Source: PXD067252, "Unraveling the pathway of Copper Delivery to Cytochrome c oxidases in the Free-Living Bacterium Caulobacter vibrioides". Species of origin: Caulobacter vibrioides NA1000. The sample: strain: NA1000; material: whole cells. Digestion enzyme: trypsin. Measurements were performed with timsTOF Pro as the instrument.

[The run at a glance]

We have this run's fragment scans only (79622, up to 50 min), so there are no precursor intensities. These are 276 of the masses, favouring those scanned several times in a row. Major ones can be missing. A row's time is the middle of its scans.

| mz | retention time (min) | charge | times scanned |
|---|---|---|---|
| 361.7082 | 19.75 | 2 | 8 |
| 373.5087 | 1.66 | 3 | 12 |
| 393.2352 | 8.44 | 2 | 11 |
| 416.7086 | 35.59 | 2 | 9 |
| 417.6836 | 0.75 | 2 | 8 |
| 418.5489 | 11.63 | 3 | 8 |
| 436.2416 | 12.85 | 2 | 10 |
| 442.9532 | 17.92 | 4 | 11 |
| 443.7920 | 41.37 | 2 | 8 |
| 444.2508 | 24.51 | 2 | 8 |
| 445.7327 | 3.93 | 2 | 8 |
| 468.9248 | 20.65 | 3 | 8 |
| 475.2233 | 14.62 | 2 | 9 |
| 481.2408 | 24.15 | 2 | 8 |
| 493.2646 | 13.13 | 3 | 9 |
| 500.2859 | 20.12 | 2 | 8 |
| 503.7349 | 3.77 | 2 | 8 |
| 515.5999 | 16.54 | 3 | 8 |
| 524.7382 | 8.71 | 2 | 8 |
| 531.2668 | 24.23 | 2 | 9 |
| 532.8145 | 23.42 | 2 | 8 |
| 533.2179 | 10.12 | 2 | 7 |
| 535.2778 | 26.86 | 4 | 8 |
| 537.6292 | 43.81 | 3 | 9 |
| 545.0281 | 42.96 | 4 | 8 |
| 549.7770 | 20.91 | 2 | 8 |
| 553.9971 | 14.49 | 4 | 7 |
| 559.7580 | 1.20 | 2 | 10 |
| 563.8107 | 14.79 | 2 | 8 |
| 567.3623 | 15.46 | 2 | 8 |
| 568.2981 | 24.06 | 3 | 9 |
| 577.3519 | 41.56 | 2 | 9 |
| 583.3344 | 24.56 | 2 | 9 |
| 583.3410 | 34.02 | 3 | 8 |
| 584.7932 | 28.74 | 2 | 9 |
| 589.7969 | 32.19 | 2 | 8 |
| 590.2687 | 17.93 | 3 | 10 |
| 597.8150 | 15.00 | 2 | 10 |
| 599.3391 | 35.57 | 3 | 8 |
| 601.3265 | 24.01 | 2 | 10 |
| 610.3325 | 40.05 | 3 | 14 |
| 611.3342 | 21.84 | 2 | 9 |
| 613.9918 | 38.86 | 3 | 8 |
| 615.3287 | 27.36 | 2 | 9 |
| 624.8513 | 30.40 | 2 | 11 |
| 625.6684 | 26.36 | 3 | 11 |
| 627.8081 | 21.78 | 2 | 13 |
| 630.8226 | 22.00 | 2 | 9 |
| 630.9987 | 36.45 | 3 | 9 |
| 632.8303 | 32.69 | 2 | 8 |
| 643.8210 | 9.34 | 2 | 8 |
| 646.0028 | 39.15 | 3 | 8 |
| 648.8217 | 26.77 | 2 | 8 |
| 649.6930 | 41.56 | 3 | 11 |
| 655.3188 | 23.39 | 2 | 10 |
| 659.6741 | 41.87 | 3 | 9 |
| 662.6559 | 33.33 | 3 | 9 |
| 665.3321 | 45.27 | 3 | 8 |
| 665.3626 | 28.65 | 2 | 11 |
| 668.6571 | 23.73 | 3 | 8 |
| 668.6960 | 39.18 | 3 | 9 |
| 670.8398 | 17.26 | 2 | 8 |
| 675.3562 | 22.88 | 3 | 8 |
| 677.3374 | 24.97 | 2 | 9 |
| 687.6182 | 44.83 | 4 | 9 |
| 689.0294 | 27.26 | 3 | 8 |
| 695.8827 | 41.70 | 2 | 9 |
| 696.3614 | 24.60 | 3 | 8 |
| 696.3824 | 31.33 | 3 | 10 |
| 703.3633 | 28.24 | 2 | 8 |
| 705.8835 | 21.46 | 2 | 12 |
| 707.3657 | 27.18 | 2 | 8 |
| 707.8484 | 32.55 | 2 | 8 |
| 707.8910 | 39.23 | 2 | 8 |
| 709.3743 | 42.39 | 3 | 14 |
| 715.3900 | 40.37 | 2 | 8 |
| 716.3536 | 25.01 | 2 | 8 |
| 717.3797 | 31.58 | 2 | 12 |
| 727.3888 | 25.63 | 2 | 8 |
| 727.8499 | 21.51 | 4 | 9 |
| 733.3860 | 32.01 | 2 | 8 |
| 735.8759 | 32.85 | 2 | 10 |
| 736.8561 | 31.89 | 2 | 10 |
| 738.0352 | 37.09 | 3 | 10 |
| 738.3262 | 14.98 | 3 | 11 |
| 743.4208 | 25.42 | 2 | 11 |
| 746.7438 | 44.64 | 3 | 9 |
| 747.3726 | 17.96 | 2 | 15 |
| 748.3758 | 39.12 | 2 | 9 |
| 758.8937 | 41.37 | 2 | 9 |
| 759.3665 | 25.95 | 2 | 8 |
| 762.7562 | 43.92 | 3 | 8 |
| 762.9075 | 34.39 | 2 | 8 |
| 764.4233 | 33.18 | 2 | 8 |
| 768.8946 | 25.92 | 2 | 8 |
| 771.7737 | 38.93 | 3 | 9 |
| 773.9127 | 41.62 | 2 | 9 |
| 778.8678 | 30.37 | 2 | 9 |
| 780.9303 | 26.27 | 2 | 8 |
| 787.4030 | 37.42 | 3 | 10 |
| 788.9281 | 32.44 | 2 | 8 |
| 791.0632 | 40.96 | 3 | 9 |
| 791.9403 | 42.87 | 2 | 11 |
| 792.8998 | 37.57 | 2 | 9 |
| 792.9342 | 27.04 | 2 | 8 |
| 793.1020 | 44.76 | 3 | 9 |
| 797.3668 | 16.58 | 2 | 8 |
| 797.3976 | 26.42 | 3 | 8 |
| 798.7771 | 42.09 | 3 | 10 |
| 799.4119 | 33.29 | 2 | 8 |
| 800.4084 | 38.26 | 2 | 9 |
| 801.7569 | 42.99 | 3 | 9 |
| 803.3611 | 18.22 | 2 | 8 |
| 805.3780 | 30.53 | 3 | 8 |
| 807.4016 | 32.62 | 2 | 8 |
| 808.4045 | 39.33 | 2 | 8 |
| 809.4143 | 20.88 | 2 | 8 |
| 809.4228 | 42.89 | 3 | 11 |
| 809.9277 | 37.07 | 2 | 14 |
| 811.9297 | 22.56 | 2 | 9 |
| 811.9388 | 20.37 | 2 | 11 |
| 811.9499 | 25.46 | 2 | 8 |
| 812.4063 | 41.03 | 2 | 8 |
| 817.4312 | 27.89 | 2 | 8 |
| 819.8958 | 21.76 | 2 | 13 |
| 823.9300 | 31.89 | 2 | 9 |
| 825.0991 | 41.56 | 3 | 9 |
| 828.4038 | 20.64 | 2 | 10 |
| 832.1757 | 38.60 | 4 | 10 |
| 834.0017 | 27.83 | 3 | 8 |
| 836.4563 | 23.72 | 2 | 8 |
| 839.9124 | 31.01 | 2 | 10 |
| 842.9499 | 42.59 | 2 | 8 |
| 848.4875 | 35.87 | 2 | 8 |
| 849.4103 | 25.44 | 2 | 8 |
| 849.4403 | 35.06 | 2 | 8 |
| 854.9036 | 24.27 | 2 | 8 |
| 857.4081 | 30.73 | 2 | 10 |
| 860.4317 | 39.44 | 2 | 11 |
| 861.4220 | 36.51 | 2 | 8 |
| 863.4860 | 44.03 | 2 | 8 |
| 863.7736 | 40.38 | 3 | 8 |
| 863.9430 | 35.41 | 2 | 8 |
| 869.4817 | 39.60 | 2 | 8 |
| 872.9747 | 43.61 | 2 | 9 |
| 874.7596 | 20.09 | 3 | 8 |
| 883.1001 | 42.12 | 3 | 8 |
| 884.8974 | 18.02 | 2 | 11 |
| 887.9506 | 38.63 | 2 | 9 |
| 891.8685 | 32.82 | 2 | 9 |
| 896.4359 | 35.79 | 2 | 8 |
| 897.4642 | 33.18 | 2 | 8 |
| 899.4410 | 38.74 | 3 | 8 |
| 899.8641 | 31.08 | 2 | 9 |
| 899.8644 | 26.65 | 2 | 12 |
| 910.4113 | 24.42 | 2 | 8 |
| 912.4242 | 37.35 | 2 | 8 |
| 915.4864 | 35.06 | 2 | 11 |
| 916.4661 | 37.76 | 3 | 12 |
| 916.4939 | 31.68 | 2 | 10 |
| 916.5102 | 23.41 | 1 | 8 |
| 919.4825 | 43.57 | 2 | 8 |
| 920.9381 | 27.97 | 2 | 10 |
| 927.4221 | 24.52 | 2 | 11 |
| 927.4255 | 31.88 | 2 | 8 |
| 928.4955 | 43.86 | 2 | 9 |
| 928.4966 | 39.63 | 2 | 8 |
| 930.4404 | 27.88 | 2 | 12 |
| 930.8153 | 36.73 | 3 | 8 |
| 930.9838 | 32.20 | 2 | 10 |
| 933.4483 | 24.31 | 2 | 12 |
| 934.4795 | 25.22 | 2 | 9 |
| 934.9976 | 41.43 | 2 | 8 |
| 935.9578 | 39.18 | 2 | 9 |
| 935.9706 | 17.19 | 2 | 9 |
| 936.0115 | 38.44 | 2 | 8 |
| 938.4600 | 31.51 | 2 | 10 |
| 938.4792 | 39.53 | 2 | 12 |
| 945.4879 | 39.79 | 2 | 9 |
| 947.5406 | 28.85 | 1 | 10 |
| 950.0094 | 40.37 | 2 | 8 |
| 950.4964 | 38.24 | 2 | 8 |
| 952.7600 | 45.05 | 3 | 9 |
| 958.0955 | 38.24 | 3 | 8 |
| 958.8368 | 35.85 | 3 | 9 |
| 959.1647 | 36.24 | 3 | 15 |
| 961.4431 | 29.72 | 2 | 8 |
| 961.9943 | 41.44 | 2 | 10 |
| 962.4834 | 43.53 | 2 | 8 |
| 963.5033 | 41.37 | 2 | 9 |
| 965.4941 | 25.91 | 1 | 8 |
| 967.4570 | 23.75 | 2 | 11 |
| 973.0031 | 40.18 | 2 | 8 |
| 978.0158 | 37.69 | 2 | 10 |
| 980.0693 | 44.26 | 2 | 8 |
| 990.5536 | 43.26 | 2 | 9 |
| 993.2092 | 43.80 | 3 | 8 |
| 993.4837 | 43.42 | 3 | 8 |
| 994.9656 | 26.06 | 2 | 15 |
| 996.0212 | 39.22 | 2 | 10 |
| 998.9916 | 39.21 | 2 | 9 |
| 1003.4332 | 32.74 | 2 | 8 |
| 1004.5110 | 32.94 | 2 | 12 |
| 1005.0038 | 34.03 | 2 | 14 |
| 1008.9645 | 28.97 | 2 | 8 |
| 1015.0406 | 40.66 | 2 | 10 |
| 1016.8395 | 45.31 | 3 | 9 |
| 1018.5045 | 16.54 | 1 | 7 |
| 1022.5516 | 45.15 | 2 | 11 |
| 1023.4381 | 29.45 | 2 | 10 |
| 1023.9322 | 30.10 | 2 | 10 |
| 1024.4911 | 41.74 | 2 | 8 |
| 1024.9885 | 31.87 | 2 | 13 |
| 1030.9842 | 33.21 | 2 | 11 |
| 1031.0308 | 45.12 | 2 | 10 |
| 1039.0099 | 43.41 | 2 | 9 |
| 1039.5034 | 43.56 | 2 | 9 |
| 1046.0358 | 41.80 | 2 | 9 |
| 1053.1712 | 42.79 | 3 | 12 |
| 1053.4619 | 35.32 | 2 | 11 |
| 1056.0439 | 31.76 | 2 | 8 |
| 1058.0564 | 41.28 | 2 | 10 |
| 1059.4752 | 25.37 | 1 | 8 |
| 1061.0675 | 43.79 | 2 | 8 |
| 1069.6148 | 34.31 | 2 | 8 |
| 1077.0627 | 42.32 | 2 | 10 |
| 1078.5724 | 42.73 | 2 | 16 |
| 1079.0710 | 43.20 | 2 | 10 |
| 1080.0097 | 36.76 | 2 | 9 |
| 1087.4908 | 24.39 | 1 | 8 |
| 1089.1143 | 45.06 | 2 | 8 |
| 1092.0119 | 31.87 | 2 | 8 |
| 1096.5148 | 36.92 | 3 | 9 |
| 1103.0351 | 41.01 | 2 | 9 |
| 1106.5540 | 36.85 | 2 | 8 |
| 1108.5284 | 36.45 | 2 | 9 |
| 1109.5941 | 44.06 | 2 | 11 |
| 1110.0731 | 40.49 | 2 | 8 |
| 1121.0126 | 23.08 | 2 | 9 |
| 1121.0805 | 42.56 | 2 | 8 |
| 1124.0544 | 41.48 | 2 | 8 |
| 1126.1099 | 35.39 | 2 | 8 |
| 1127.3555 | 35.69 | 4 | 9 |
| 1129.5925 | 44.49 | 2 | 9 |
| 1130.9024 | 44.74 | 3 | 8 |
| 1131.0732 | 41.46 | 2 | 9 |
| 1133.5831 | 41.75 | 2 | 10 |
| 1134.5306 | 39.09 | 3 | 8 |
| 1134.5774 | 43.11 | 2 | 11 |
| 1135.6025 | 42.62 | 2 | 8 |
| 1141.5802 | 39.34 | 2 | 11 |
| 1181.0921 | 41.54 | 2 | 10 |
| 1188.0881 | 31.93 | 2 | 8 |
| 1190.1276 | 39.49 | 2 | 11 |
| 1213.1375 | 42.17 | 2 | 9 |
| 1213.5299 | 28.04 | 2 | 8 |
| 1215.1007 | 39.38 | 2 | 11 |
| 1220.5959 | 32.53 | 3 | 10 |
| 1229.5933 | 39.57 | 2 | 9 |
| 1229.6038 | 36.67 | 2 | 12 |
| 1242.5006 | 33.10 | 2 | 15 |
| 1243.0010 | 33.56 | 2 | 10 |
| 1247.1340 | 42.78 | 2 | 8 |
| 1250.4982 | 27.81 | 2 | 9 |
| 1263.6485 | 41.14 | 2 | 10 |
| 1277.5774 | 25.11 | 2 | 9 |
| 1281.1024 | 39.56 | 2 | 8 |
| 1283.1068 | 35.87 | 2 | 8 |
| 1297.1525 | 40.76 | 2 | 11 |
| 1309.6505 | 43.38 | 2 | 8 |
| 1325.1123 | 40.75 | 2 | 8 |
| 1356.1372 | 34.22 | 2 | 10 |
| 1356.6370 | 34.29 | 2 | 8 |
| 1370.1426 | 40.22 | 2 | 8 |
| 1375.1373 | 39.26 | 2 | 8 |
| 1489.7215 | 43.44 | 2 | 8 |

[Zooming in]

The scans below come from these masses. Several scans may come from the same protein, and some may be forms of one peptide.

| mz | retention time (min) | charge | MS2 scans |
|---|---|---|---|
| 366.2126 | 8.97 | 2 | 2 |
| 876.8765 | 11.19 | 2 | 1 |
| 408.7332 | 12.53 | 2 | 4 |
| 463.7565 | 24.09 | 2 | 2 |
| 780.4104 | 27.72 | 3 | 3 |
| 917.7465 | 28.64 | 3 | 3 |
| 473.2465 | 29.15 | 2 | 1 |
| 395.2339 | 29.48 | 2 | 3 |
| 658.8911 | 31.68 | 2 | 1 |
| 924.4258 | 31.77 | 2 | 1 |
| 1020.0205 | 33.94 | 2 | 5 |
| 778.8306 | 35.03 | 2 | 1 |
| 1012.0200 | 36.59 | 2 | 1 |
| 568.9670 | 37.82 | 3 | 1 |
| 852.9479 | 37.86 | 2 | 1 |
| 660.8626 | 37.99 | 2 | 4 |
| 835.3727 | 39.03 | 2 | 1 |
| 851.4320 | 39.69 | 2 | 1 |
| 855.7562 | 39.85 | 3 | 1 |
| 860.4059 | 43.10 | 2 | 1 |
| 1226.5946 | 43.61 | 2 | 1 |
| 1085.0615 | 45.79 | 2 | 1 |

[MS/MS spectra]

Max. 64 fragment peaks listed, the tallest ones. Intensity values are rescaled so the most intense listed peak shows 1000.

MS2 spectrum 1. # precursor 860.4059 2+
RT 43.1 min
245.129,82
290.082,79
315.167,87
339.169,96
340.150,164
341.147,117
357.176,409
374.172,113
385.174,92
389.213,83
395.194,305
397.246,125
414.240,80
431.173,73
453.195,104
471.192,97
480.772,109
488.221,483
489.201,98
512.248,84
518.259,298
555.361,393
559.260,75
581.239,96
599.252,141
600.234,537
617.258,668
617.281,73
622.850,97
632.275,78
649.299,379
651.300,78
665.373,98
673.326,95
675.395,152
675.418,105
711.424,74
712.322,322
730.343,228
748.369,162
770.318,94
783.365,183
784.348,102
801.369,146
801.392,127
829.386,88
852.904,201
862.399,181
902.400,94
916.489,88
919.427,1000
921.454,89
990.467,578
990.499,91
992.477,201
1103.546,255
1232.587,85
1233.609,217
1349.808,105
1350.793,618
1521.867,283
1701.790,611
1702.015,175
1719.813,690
Fragment assignments: y9 = 919.427 | b5 = 617.258 | y10 = 990.467 | b5-NH3 = 600.234 | b4 = 488.221 | b3 = 357.176 | y6 = 649.299 | b6-H2O = 712.322 | y5 = 518.259 | y11 = 1103.546 | b6 = 730.343 | b7-H2O = 783.365 | y8 = 862.399 | b3-NH3 = 340.150 | y7 = 748.369 | b5-H2O = 599.252 | b7 = 801.392 | internal-LME = 374.172 | b7-NH3 = 784.348 | internal-DLME = 489.201 | b4-NH3 = 471.192 | b3-H2O = 339.169 | y13-H2O++ = 673.326 | y9-NH3 = 902.400 | y12 = 1232.587 | y4 = 389.213 | internal-LM = 245.129 | y6-NH3 = 632.275
Matches:
1. QDLMELAGNVMENAGK (99%)
Protein: histidine kinase (CCNA_02853, A0A0H3CAV5)

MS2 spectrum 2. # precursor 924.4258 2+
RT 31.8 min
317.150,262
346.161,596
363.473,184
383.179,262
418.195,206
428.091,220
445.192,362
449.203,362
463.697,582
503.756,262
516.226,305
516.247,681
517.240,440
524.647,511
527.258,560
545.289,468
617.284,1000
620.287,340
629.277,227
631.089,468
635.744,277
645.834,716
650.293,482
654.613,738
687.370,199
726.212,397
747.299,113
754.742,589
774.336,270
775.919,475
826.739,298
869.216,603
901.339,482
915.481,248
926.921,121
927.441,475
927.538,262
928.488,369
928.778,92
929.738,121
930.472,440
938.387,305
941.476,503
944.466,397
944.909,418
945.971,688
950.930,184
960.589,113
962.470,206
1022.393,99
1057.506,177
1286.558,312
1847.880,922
Fragment assignments: y5 = 617.284 | y4 = 516.247 | y9 = 941.476 | y12 = 1286.558 | b7-H2O = 774.336
Matches:
1. M[Oxidation]TLTVDDDGPGLTPDER (90%)
Protein: histidine kinase (CCNA_02853, A0A0H3CAV5)

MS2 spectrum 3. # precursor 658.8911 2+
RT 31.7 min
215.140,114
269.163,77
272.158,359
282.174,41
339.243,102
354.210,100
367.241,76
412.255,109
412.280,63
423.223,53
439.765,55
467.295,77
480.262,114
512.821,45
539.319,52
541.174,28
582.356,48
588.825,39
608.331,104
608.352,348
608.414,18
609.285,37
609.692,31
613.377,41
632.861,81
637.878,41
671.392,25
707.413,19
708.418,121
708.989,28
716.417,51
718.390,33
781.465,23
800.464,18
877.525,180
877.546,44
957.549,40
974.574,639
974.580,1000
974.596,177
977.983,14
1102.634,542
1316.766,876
Fragment assignments: y9 = 974.580 | parent = 1316.766 | y11 = 1102.634 | b3 = 272.158 | y5 = 608.352 | y8 = 877.525 | b2 = 215.140 | y4 = 480.262 | y6++ = 354.210 | b6 = 539.319 | y9-NH3 = 957.549 | y6 = 707.413
Matches:
1. TLGAPVAVKGFTR (99%)
Protein: Elongation factor Ts (tsf, B8GWS2)

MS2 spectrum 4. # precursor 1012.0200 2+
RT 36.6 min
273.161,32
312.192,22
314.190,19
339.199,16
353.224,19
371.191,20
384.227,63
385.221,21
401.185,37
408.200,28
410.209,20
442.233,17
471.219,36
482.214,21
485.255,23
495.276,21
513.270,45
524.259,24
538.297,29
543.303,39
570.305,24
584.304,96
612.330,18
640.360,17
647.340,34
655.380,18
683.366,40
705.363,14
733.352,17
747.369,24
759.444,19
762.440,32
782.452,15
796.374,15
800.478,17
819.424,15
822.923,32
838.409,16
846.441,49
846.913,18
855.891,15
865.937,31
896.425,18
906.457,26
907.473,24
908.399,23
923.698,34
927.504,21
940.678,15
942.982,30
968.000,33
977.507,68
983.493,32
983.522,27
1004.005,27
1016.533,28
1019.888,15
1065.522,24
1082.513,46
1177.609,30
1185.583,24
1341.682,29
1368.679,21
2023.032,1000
Fragment assignments: parent = 2023.032 | b7 = 584.304 | b5 = 384.227 | b9 = 846.441 | b8 = 683.366 | y19-NH3++ = 968.000 | y11 = 1177.609 | b11 = 1016.533 | y8 = 906.457 | y10-NH3++ = 524.259 | y4-H2O = 485.255 | a8 = 655.380 | y16-H2O++ = 846.913 | y7 = 819.424
Matches:
1. AAGIAAEVYLGTSGMKPQMK (90%)
Protein: Histidine--tRNA ligase (hisS, Q9A2P3)

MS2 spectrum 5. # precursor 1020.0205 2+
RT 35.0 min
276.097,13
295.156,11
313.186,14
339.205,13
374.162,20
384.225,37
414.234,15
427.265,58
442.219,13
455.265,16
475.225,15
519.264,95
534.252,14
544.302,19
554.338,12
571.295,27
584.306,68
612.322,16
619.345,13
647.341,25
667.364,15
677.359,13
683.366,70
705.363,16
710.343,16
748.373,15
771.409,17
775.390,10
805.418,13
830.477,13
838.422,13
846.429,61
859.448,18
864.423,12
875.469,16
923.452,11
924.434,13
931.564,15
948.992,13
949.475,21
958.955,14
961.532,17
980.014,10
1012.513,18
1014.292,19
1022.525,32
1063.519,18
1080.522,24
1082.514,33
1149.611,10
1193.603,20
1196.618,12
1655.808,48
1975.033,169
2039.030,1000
Compared with scan 4, the neutral mass is about 16.00 Da heavier. Shared peaks include scan 4's b5, b7, b8 and b9. Shifted by that mass: that scan's y11 to 1193.603.
Fragment assignments: parent = 2039.030 | y4 = 519.264 | b8 = 683.366 | b7 = 584.306 | b9 = 846.429 | a6 = 427.265 | y15 = 1655.808 | b5 = 384.225 | y10 = 1080.522 | y11 = 1193.603 | b6 = 455.265 | b4 = 313.186 | y18++ = 948.992
Matches:
1. AAGIAAEVYLGTSGMKPQM[Oxidation]K (85%)
2. AAGIAAEVYLGTSGM[Oxidation]KPQMK (5%)
Localization is not certain.
Protein: Histidine--tRNA ligase (hisS, Q9A2P3)

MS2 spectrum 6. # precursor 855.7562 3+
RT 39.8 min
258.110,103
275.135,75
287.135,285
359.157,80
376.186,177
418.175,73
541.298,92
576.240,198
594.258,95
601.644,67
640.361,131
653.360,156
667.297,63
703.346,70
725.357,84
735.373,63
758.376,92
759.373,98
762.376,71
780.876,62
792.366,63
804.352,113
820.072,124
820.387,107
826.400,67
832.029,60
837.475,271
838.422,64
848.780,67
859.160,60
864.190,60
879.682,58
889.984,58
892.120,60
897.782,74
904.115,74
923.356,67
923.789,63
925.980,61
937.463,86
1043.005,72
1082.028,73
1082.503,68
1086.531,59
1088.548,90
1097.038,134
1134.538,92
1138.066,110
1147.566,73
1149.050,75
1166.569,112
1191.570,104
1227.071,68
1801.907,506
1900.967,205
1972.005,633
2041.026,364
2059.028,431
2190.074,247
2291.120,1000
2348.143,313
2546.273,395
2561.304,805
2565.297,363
Fragment assignments: b22 = 2291.120 | b19 = 1972.005 | b17 = 1801.907 | b20 = 2059.028 | b20-H2O = 2041.026 | b23 = 2348.143 | internal-TGQ = 287.135 | b21 = 2190.074 | b18 = 1900.967 | y6-H2O = 576.240 | y4 = 376.186 | b7 = 640.361 | y3-NH3 = 258.110 | y6 = 594.258 | b6 = 541.298 | y4-NH3 = 359.157 | y3 = 275.135 | internal-MTGQ = 418.175 | b21-H2O++ = 1086.531
Matches:
1. LALGEGVEKKQDDFAAEVASMTGQA (90%)
Protein: Elongation factor Ts (tsf, B8GWS2)

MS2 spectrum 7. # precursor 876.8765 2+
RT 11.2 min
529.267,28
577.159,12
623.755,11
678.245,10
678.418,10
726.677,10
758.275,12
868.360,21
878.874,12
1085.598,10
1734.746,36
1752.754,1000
Fragment assignments: parent = 1752.754 | b5 = 529.267 | parent-NH3++ = 868.360 | b13++ = 623.755
Matches:
1. DAVKDGGDNTSGEESSGK (60%)
Protein: Colicin V production protein CvpA (CCNA_01731, A0A0H3CA62), if the peptide is right

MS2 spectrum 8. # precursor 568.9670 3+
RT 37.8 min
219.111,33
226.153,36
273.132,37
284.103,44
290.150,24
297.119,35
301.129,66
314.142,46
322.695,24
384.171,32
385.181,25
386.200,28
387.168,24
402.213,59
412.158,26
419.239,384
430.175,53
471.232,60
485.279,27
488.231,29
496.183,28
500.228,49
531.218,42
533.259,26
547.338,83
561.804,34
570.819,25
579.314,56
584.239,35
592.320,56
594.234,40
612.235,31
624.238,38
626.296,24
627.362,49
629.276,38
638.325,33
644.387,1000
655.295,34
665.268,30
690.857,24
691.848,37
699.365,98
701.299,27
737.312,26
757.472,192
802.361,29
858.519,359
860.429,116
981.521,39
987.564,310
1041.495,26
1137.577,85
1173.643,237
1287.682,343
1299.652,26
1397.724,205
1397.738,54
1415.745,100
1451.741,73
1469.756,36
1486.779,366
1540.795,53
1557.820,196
Fragment assignments: y5 = 644.387 | y3 = 419.239 | y12 = 1486.779 | y7 = 858.519 | y10 = 1287.682 | y8 = 987.564 | y9 = 1173.643 | y13 = 1557.820 | y6 = 757.472 | y11 = 1415.745 | y11-H2O++ = 699.365 | y4 = 547.338 | internal-NW = 301.129 | y3-NH3 = 402.213 | y11-H2O = 1397.738 | internal-NWE = 430.175 | y13-NH3 = 1540.795 | internal-AQNW = 500.228 | y5-NH3 = 627.362 | internal-NWET = 531.218 | internal-NW-CO = 273.132 | internal-PK = 226.153 | y12-NH3 = 1469.756 | b2 = 219.111 | y8-H2O++ = 485.279 | b6-NH3 = 701.299 | internal-NWE-H2O = 412.158 | internal-AAQN = 385.181 | b3 = 290.150 | y5++ = 322.695
Matches:
1. FAAQNWETLPKPFR (99%)
Protein: Histidine--tRNA ligase (hisS, Q9A2P3)

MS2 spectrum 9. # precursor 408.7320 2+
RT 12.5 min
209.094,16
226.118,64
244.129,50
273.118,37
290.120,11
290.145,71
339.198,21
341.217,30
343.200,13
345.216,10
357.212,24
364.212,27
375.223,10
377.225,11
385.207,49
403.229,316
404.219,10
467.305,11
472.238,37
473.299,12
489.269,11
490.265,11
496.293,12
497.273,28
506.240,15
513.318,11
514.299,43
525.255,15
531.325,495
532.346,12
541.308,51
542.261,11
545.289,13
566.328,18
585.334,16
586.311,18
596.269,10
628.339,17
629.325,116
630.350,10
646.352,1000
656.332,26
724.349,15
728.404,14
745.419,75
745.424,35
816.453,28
Fragment assignments: y5 = 646.352 | y4 = 531.325 | y3 = 403.229 | y5-NH3 = 629.325 | y6 = 745.419 | y2 = 290.145 | internal-DK = 244.129 | y4-NH3 = 514.299 | internal-DKLD = 472.238 | y2-NH3 = 273.118 | parent = 816.453 | y6-H2O++ = 364.212 | internal-DKL = 357.212 | y5-H2O = 628.339 | y4-H2O = 513.318
Matches:
1. AVDKLDR (99%)
Protein: Histidine--tRNA ligase (hisS, Q9A2P3)

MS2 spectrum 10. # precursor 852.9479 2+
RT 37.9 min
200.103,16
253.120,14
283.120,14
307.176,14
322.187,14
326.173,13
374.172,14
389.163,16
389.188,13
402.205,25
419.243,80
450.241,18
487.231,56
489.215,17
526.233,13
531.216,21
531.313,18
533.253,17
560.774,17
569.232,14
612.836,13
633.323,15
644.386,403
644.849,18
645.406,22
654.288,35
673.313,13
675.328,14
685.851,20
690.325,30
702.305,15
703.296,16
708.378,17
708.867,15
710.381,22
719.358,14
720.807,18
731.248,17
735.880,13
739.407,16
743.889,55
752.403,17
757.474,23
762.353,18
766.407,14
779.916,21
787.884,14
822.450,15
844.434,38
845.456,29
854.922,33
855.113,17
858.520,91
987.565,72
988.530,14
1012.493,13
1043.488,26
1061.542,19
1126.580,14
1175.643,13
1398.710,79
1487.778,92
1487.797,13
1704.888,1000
The same neutral mass as scan 8, at another charge and at about the same time. Shared peaks include that scan's y3, y5, y6, y7 and y8.
Fragment assignments: parent = 1704.888 | y5 = 644.386 | y7 = 858.520 | y3 = 419.243 | y11-NH3 = 1398.710 | y8 = 987.565 | y12++ = 743.889 | parent-NH3++ = 844.434 | b9-H2O = 1043.488 | y6 = 757.474 | y11++ = 708.378 | y2 = 322.187
Matches:
1. FAAQNWETLPKPFR (99%)
Protein: Histidine--tRNA ligase (hisS, Q9A2P3)

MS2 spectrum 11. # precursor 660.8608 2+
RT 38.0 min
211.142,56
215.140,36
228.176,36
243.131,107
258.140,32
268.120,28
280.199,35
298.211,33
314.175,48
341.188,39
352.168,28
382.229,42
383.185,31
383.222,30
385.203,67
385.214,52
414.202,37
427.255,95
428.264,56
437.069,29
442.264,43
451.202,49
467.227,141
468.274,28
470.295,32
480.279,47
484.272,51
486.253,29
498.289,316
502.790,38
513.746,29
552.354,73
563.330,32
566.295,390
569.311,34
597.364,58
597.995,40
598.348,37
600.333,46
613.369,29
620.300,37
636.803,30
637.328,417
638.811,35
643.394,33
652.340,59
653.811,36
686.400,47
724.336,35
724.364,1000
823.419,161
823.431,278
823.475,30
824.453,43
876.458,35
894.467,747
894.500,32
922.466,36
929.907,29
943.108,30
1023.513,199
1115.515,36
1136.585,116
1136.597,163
Fragment assignments: y6 = 724.364 | y8 = 894.467 | y5 = 637.328 | y4 = 566.295 | b5 = 498.289 | y7 = 823.431 | y9 = 1023.513 | y10 = 1136.597 | y3 = 467.227 | b4 = 427.255 | parent-NH3++ = 652.340 | b6 = 597.364 | b5-H2O = 480.279 | y5-NH3 = 620.300 | b3-H2O = 280.199 | y8-H2O = 876.458 | b3 = 298.211 | a5 = 470.295
Matches:
1. AILEAVSAVYER (99%)
Protein: Histidine--tRNA ligase (hisS, Q9A2P3)

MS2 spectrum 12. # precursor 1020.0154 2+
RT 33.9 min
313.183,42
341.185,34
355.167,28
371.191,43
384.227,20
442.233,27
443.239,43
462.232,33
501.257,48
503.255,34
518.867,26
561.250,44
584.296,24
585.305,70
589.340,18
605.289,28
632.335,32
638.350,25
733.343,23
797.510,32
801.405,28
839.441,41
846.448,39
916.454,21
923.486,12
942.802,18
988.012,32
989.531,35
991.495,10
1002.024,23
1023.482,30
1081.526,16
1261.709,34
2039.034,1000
The same precursor as scan 5. A modification may sit on another residue here, which would move the fragments between the two sites. Recurring here: that scan's b4, b5 and b7.
Fragment assignments: b4 = 313.183 | y4 = 503.255 | parent-CH4SO++ = 988.012 | y9 = 1023.482 | b7 = 584.296 | b5 = 384.227
Matches:
1. AAGIAAEVYLGTSGM[Oxidation]KPQMK (85%)
Protein: Histidine--tRNA ligase (hisS, Q9A2P3)

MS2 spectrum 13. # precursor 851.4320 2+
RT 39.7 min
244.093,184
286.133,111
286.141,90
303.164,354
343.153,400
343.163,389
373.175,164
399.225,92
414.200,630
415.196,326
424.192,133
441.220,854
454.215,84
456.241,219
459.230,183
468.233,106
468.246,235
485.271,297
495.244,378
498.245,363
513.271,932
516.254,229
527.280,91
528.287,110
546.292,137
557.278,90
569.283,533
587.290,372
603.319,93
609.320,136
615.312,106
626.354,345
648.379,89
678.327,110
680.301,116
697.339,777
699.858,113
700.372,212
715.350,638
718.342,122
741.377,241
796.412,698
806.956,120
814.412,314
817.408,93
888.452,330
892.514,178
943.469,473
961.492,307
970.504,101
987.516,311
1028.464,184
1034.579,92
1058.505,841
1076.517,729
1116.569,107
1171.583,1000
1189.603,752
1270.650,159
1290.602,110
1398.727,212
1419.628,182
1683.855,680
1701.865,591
Fragment assignments: y12-H2O = 1171.583 | b5 = 513.271 | y5-H2O = 441.220 | y11-H2O = 1058.505 | y8-H2O = 697.339 | y12 = 1189.603 | y11 = 1076.517 | y9-H2O = 796.412 | y8 = 715.350 | b4 = 414.200 | parent = 1701.865 | y7-H2O = 569.283 | y10-H2O = 943.469 | internal-VDQ = 343.163 | y7 = 587.290 | y6-H2O = 498.245 | b6 = 626.354 | b8 = 888.452 | y9 = 814.412 | b9 = 987.516 | y10 = 961.492 | a5 = 485.271 | b7 = 741.377 | y6 = 516.254 | y14-H2O = 1398.727 | internal-DQ = 244.093 | y5 = 459.230 | y13-H2O = 1270.650 | b6-NH3 = 609.320 | y14-H2O++ = 699.858 | b9-NH3 = 970.504 | b3 = 286.141
Matches:
1. AVDQVLDFVQAGST[Dehydrated]GGR (50%)
2. AVDQVLDFVQAGS[Dehydrated]TGGR (40%)
Localization is not certain.
Protein: Histidine--tRNA ligase (hisS, Q9A2P3)

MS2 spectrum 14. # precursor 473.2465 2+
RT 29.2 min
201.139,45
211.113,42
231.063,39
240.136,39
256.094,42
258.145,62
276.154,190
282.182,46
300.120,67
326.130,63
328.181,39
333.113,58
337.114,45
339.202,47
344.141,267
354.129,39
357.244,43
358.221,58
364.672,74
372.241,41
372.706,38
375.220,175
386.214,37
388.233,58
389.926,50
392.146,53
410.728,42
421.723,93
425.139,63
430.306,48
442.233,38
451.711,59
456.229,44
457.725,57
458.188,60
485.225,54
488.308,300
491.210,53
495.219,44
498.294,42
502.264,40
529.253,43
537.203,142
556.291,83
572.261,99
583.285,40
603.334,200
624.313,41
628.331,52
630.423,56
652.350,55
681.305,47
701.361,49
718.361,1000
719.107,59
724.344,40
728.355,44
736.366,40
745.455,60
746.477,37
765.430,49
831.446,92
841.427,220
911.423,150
Fragment assignments: y6 = 718.361 | y4 = 488.308 | y5 = 603.334 | y2 = 276.154 | y3 = 375.220 | y7 = 831.446 | y2-H2O = 258.145 | b4 = 458.188
Matches:
1. NLDDLVEK (99%)
Protein: Colicin V production protein CvpA (CCNA_01731, A0A0H3CA62)

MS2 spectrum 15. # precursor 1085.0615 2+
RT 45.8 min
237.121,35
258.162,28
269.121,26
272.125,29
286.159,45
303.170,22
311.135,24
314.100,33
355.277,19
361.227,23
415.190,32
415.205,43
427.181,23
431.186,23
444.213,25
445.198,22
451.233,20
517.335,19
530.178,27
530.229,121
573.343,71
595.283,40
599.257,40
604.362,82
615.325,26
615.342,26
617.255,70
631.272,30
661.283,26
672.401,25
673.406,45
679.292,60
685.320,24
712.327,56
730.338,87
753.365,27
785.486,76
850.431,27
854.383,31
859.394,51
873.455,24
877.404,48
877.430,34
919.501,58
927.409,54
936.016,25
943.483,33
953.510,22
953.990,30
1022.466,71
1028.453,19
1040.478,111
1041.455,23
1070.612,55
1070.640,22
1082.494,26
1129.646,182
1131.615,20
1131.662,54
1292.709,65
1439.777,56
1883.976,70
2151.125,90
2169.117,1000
Fragment assignments: parent = 2169.117 | y11 = 1129.646 | b4 = 530.229 | b8 = 1040.478 | b6 = 730.338 | y6 = 604.362 | b8-H2O = 1022.466 | b5 = 617.255 | y17 = 1883.976 | y12 = 1292.709 | y9 = 919.501 | y13 = 1439.777 | b6-H2O = 712.327 | b7-H2O = 859.394 | b7 = 877.404 | b2 = 286.159 | b3 = 415.205 | b5-H2O = 599.257 | a2 = 258.162 | y5 = 517.335
Matches:
1. WVEDSIFYPLSEVSGTVLK (98%)
Protein: Colicin V production protein CvpA (CCNA_01731, A0A0H3CA62)

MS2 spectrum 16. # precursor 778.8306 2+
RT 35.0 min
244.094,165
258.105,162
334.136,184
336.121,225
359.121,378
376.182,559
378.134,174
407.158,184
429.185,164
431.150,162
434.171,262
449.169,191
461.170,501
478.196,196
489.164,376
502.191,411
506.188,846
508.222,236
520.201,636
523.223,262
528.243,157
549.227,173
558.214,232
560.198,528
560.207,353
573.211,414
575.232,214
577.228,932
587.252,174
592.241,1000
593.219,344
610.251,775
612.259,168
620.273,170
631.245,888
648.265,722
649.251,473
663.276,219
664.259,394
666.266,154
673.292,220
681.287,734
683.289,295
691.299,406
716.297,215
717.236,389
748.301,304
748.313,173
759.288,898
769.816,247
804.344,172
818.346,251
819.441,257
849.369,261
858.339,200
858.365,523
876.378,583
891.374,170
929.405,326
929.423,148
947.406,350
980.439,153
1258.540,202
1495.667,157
Fragment assignments: y6-H2O = 592.241 | b5 = 577.228 | b7-H2O = 759.288 | b6-NH3 = 631.245 | b4 = 506.188 | y6 = 610.251 | y7 = 681.287 | b6 = 648.265 | b8 = 876.378 | y4 = 376.182 | b5-NH3 = 560.198 | b8-H2O = 858.365 | y7-NH3 = 664.259 | b3 = 359.121 | b4-NH3 = 489.164 | b9 = 947.406 | y6-NH3 = 593.219 | b9-H2O = 929.405 | internal-M[Oxidation]TGQ = 434.171 | y5 = 523.223 | internal-SM[Oxidation]T = 336.121 | y7-H2O = 663.276 | a4 = 478.196 | internal-DDFA = 449.169 | internal-ASM[Oxidation]T = 407.158 | internal-DDF = 378.134 | a6 = 620.273 | b2 = 244.094 | y3-NH3 = 258.105 | y10 = 980.439
Matches:
1. QDDFAAEVASM[Oxidation]TGQA (99%)
Protein: Elongation factor Ts (tsf, B8GWS2)

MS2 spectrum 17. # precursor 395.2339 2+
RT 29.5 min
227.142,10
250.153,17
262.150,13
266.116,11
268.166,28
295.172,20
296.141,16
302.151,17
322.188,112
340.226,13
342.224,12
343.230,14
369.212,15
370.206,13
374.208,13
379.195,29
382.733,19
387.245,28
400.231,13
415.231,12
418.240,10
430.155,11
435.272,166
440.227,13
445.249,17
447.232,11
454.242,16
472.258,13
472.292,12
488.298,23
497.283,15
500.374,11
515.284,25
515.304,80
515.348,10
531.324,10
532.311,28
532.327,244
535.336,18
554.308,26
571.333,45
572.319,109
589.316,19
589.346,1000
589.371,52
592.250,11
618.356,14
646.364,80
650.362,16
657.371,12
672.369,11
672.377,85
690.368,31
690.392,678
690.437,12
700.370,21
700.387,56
Fragment assignments: y5 = 589.346 | y6 = 690.392 | y4 = 532.327 | y3 = 435.272 | y2 = 322.188 | y5-NH3 = 572.319 | y6-H2O = 672.377 | y4-NH3 = 515.304 | internal-GPL = 268.166 | y5++ = 295.172 | internal-TGPL = 369.212 | y3-NH3 = 418.240
Matches:
1. VTGPLFR (99%)
Protein: Colicin V production protein CvpA (CCNA_01731, A0A0H3CA62)

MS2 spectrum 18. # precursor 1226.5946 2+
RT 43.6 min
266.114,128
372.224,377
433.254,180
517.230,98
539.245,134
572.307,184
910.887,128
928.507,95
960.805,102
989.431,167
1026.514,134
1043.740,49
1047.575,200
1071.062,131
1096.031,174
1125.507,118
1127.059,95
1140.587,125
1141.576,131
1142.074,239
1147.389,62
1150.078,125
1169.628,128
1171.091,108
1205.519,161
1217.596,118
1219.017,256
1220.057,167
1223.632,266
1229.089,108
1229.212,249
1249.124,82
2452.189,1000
Fragment assignments: parent = 2452.189 | y4 = 372.224 | y12-NH3 = 1223.632 | y6 = 572.307 | y11 = 1169.628 | b10 = 1125.507 | parent-H2O++ = 1217.596
Matches:
1. SLFDSDLM[Oxidation]LSSAQIDQLEAAPGK (60%)
Protein: histidine kinase (CCNA_02853, A0A0H3CAV5), if the peptide is right

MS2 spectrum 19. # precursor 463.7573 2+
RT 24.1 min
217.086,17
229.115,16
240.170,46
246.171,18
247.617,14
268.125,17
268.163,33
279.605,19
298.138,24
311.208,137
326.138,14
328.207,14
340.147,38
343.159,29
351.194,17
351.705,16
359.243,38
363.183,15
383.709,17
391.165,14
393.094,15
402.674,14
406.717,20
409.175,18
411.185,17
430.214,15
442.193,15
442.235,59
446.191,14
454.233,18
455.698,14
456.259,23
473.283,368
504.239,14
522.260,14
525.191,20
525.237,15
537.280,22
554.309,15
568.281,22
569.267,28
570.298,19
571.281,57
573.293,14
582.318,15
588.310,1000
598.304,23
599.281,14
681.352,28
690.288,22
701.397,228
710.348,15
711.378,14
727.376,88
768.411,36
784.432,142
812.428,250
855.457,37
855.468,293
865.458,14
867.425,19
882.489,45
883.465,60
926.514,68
Fragment assignments: y5 = 588.310 | y4 = 473.283 | y8 = 855.468 | y6 = 701.397 | y7 = 784.432 | y5-NH3 = 571.281 | y3 = 359.243 | internal-LDN = 343.159 | b7 = 681.352 | y4-NH3 = 456.259 | b6 = 568.281 | y5-H2O = 570.298 | b5 = 454.233 | y6++ = 351.194 | y7-H2O++ = 383.709
Matches:
1. AAT[Dehydrated]LDNIAR (90%)
Protein: Histidine--tRNA ligase (hisS, Q9A2P3)

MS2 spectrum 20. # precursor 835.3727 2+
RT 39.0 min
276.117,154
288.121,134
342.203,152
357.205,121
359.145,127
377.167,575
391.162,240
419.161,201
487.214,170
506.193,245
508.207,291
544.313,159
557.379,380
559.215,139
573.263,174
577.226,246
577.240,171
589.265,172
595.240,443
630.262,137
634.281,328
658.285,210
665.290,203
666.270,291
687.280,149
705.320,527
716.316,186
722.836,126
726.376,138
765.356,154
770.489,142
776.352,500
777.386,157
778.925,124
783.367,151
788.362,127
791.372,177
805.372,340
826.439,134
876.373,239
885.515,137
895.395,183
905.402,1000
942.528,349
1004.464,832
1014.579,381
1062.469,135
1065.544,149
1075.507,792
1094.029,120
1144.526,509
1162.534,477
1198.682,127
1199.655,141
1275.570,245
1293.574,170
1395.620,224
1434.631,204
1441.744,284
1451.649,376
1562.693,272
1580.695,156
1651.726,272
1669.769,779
Fragment assignments: b8 = 905.402 | b9 = 1004.464 | b10 = 1075.507 | y4 = 377.167 | b6 = 705.320 | b11-H2O = 1144.526 | b7 = 776.352 | b11 = 1162.534 | y6 = 595.240 | b14 = 1451.649 | b5 = 634.281 | y5 = 508.207 | y7 = 666.270 | b15-H2O = 1562.693 | y6-H2O = 577.226 | b12-H2O = 1275.570 | internal-ASMT = 391.162 | y9-H2O = 876.373 | b14-NH3 = 1434.631 | internal-MTGQ[Deamidated] = 419.161 | b11-NH3++ = 573.263 | b4 = 487.214 | b12 = 1293.574 | b15 = 1580.695 | y3 = 276.117 | internal-TGQ[Deamidated] = 288.121
Matches:
1. KQDDFAAEVASMTGQ[Deamidated]A (98%)
Protein: Elongation factor Ts (tsf, B8GWS2)

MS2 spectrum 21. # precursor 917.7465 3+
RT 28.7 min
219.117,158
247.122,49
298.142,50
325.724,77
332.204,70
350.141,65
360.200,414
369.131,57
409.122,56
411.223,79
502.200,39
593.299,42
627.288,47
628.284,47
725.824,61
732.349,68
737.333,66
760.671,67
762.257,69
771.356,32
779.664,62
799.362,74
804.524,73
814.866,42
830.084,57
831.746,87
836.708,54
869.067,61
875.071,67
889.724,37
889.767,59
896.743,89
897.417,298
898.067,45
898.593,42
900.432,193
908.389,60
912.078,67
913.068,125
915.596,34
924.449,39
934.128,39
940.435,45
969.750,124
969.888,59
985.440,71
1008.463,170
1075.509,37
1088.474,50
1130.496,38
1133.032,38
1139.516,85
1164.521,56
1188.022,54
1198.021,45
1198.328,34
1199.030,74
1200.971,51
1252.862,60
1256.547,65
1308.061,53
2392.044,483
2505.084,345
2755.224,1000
Fragment assignments: none made
Matches: no reliable match

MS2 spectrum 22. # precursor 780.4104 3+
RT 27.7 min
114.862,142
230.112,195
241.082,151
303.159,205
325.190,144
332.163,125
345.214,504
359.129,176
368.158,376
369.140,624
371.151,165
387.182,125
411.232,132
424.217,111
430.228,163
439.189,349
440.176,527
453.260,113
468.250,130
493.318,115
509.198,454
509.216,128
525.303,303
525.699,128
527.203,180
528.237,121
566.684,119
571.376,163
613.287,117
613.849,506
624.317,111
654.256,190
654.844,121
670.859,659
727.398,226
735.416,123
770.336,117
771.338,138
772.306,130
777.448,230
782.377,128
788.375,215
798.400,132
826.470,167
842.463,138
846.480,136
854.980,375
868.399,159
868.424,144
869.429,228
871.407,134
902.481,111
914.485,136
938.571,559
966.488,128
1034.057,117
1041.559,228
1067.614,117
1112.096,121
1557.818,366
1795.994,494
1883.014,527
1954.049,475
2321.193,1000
Fragment assignments: none made
Matches: unknown

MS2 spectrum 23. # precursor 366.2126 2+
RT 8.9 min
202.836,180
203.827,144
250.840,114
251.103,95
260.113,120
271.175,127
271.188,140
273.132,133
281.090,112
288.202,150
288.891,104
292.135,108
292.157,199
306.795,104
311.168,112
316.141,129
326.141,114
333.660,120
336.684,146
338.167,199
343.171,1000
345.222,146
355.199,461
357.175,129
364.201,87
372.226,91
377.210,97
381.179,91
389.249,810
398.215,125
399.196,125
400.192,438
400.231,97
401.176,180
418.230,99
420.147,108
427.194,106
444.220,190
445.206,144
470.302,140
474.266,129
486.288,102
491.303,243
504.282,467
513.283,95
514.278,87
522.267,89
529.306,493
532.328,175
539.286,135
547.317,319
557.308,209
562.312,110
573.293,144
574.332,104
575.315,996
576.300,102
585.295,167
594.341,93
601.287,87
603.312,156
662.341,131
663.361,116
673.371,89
Fragment assignments: none made
Matches: no confident match

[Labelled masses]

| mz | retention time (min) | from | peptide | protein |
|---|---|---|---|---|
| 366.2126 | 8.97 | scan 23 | unassigned | - |
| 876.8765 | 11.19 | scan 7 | DAVKDGGDNTSGEESSGK (uncertain) | Colicin V production protein CvpA (A0A0H3CA62), if the peptide is right |
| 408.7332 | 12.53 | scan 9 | AVDKLDR | hisS |
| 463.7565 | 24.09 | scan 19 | AAT[Dehydrated]LDNIAR | hisS |
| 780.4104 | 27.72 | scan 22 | unassigned | - |
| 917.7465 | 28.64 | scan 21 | unassigned | - |
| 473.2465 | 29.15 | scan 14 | NLDDLVEK | Colicin V production protein CvpA (A0A0H3CA62) |
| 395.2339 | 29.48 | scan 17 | VTGPLFR | Colicin V production protein CvpA (A0A0H3CA62) |
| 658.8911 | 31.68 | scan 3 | TLGAPVAVKGFTR | tsf |
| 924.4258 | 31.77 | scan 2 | M[Oxidation]TLTVDDDGPGLTPDER | histidine kinase (A0A0H3CAV5) |
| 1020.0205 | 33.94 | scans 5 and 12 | AAGIAAEVYLGTSGM[Oxidation]KPQMK | hisS |
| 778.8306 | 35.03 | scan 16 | QDDFAAEVASM[Oxidation]TGQA | tsf |
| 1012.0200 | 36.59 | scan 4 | AAGIAAEVYLGTSGMKPQMK | hisS |
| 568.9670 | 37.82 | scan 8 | FAAQNWETLPKPFR | hisS |
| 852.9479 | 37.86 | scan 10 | FAAQNWETLPKPFR | hisS |
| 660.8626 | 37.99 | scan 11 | AILEAVSAVYER | hisS |
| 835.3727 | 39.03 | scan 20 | KQDDFAAEVASMTGQ[Deamidated]A | tsf |
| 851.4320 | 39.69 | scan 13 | AVDQVLDFVQAGST[Dehydrated]GGR (site uncertain) | hisS |
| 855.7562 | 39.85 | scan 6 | LALGEGVEKKQDDFAAEVASMTGQA | tsf |
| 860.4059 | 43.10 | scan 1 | QDLMELAGNVMENAGK | histidine kinase (A0A0H3CAV5) |
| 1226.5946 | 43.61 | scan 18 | SLFDSDLM[Oxidation]LSSAQIDQLEAAPGK (uncertain) | histidine kinase (A0A0H3CAV5), if the peptide is right |
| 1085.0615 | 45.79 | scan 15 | WVEDSIFYPLSEVSGTVLK | Colicin V production protein CvpA (A0A0H3CA62) |

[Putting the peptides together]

- Scans 1 and 2: 2 peptides of histidine kinase (CCNA_02853, A0A0H3CAV5). These scans cover residues 360-375 and 393-409 of its 465 residues. Scan 18 may belong here too.
- Scans 3, 6, 16 and 20: 4 peptides of Elongation factor Ts (tsf, B8GWS2). These scans cover residues 275-312 of its 312 residues.
- Scans 4, 5, 8, 9, 10, 11, 12, 13 and 19: 6 peptides of Histidine--tRNA ligase (hisS, Q9A2P3). These scans cover residues 35-46, 101-114, 203-209, 240-265 and 407-426 of its 495 residues.
- Scans 14, 15 and 17: 3 peptides of Colicin V production protein CvpA (CCNA_01731, A0A0H3CA62). These scans cover residues 47-53, 133-151 and 196-203 of its 205 residues. Scan 7 may belong here too.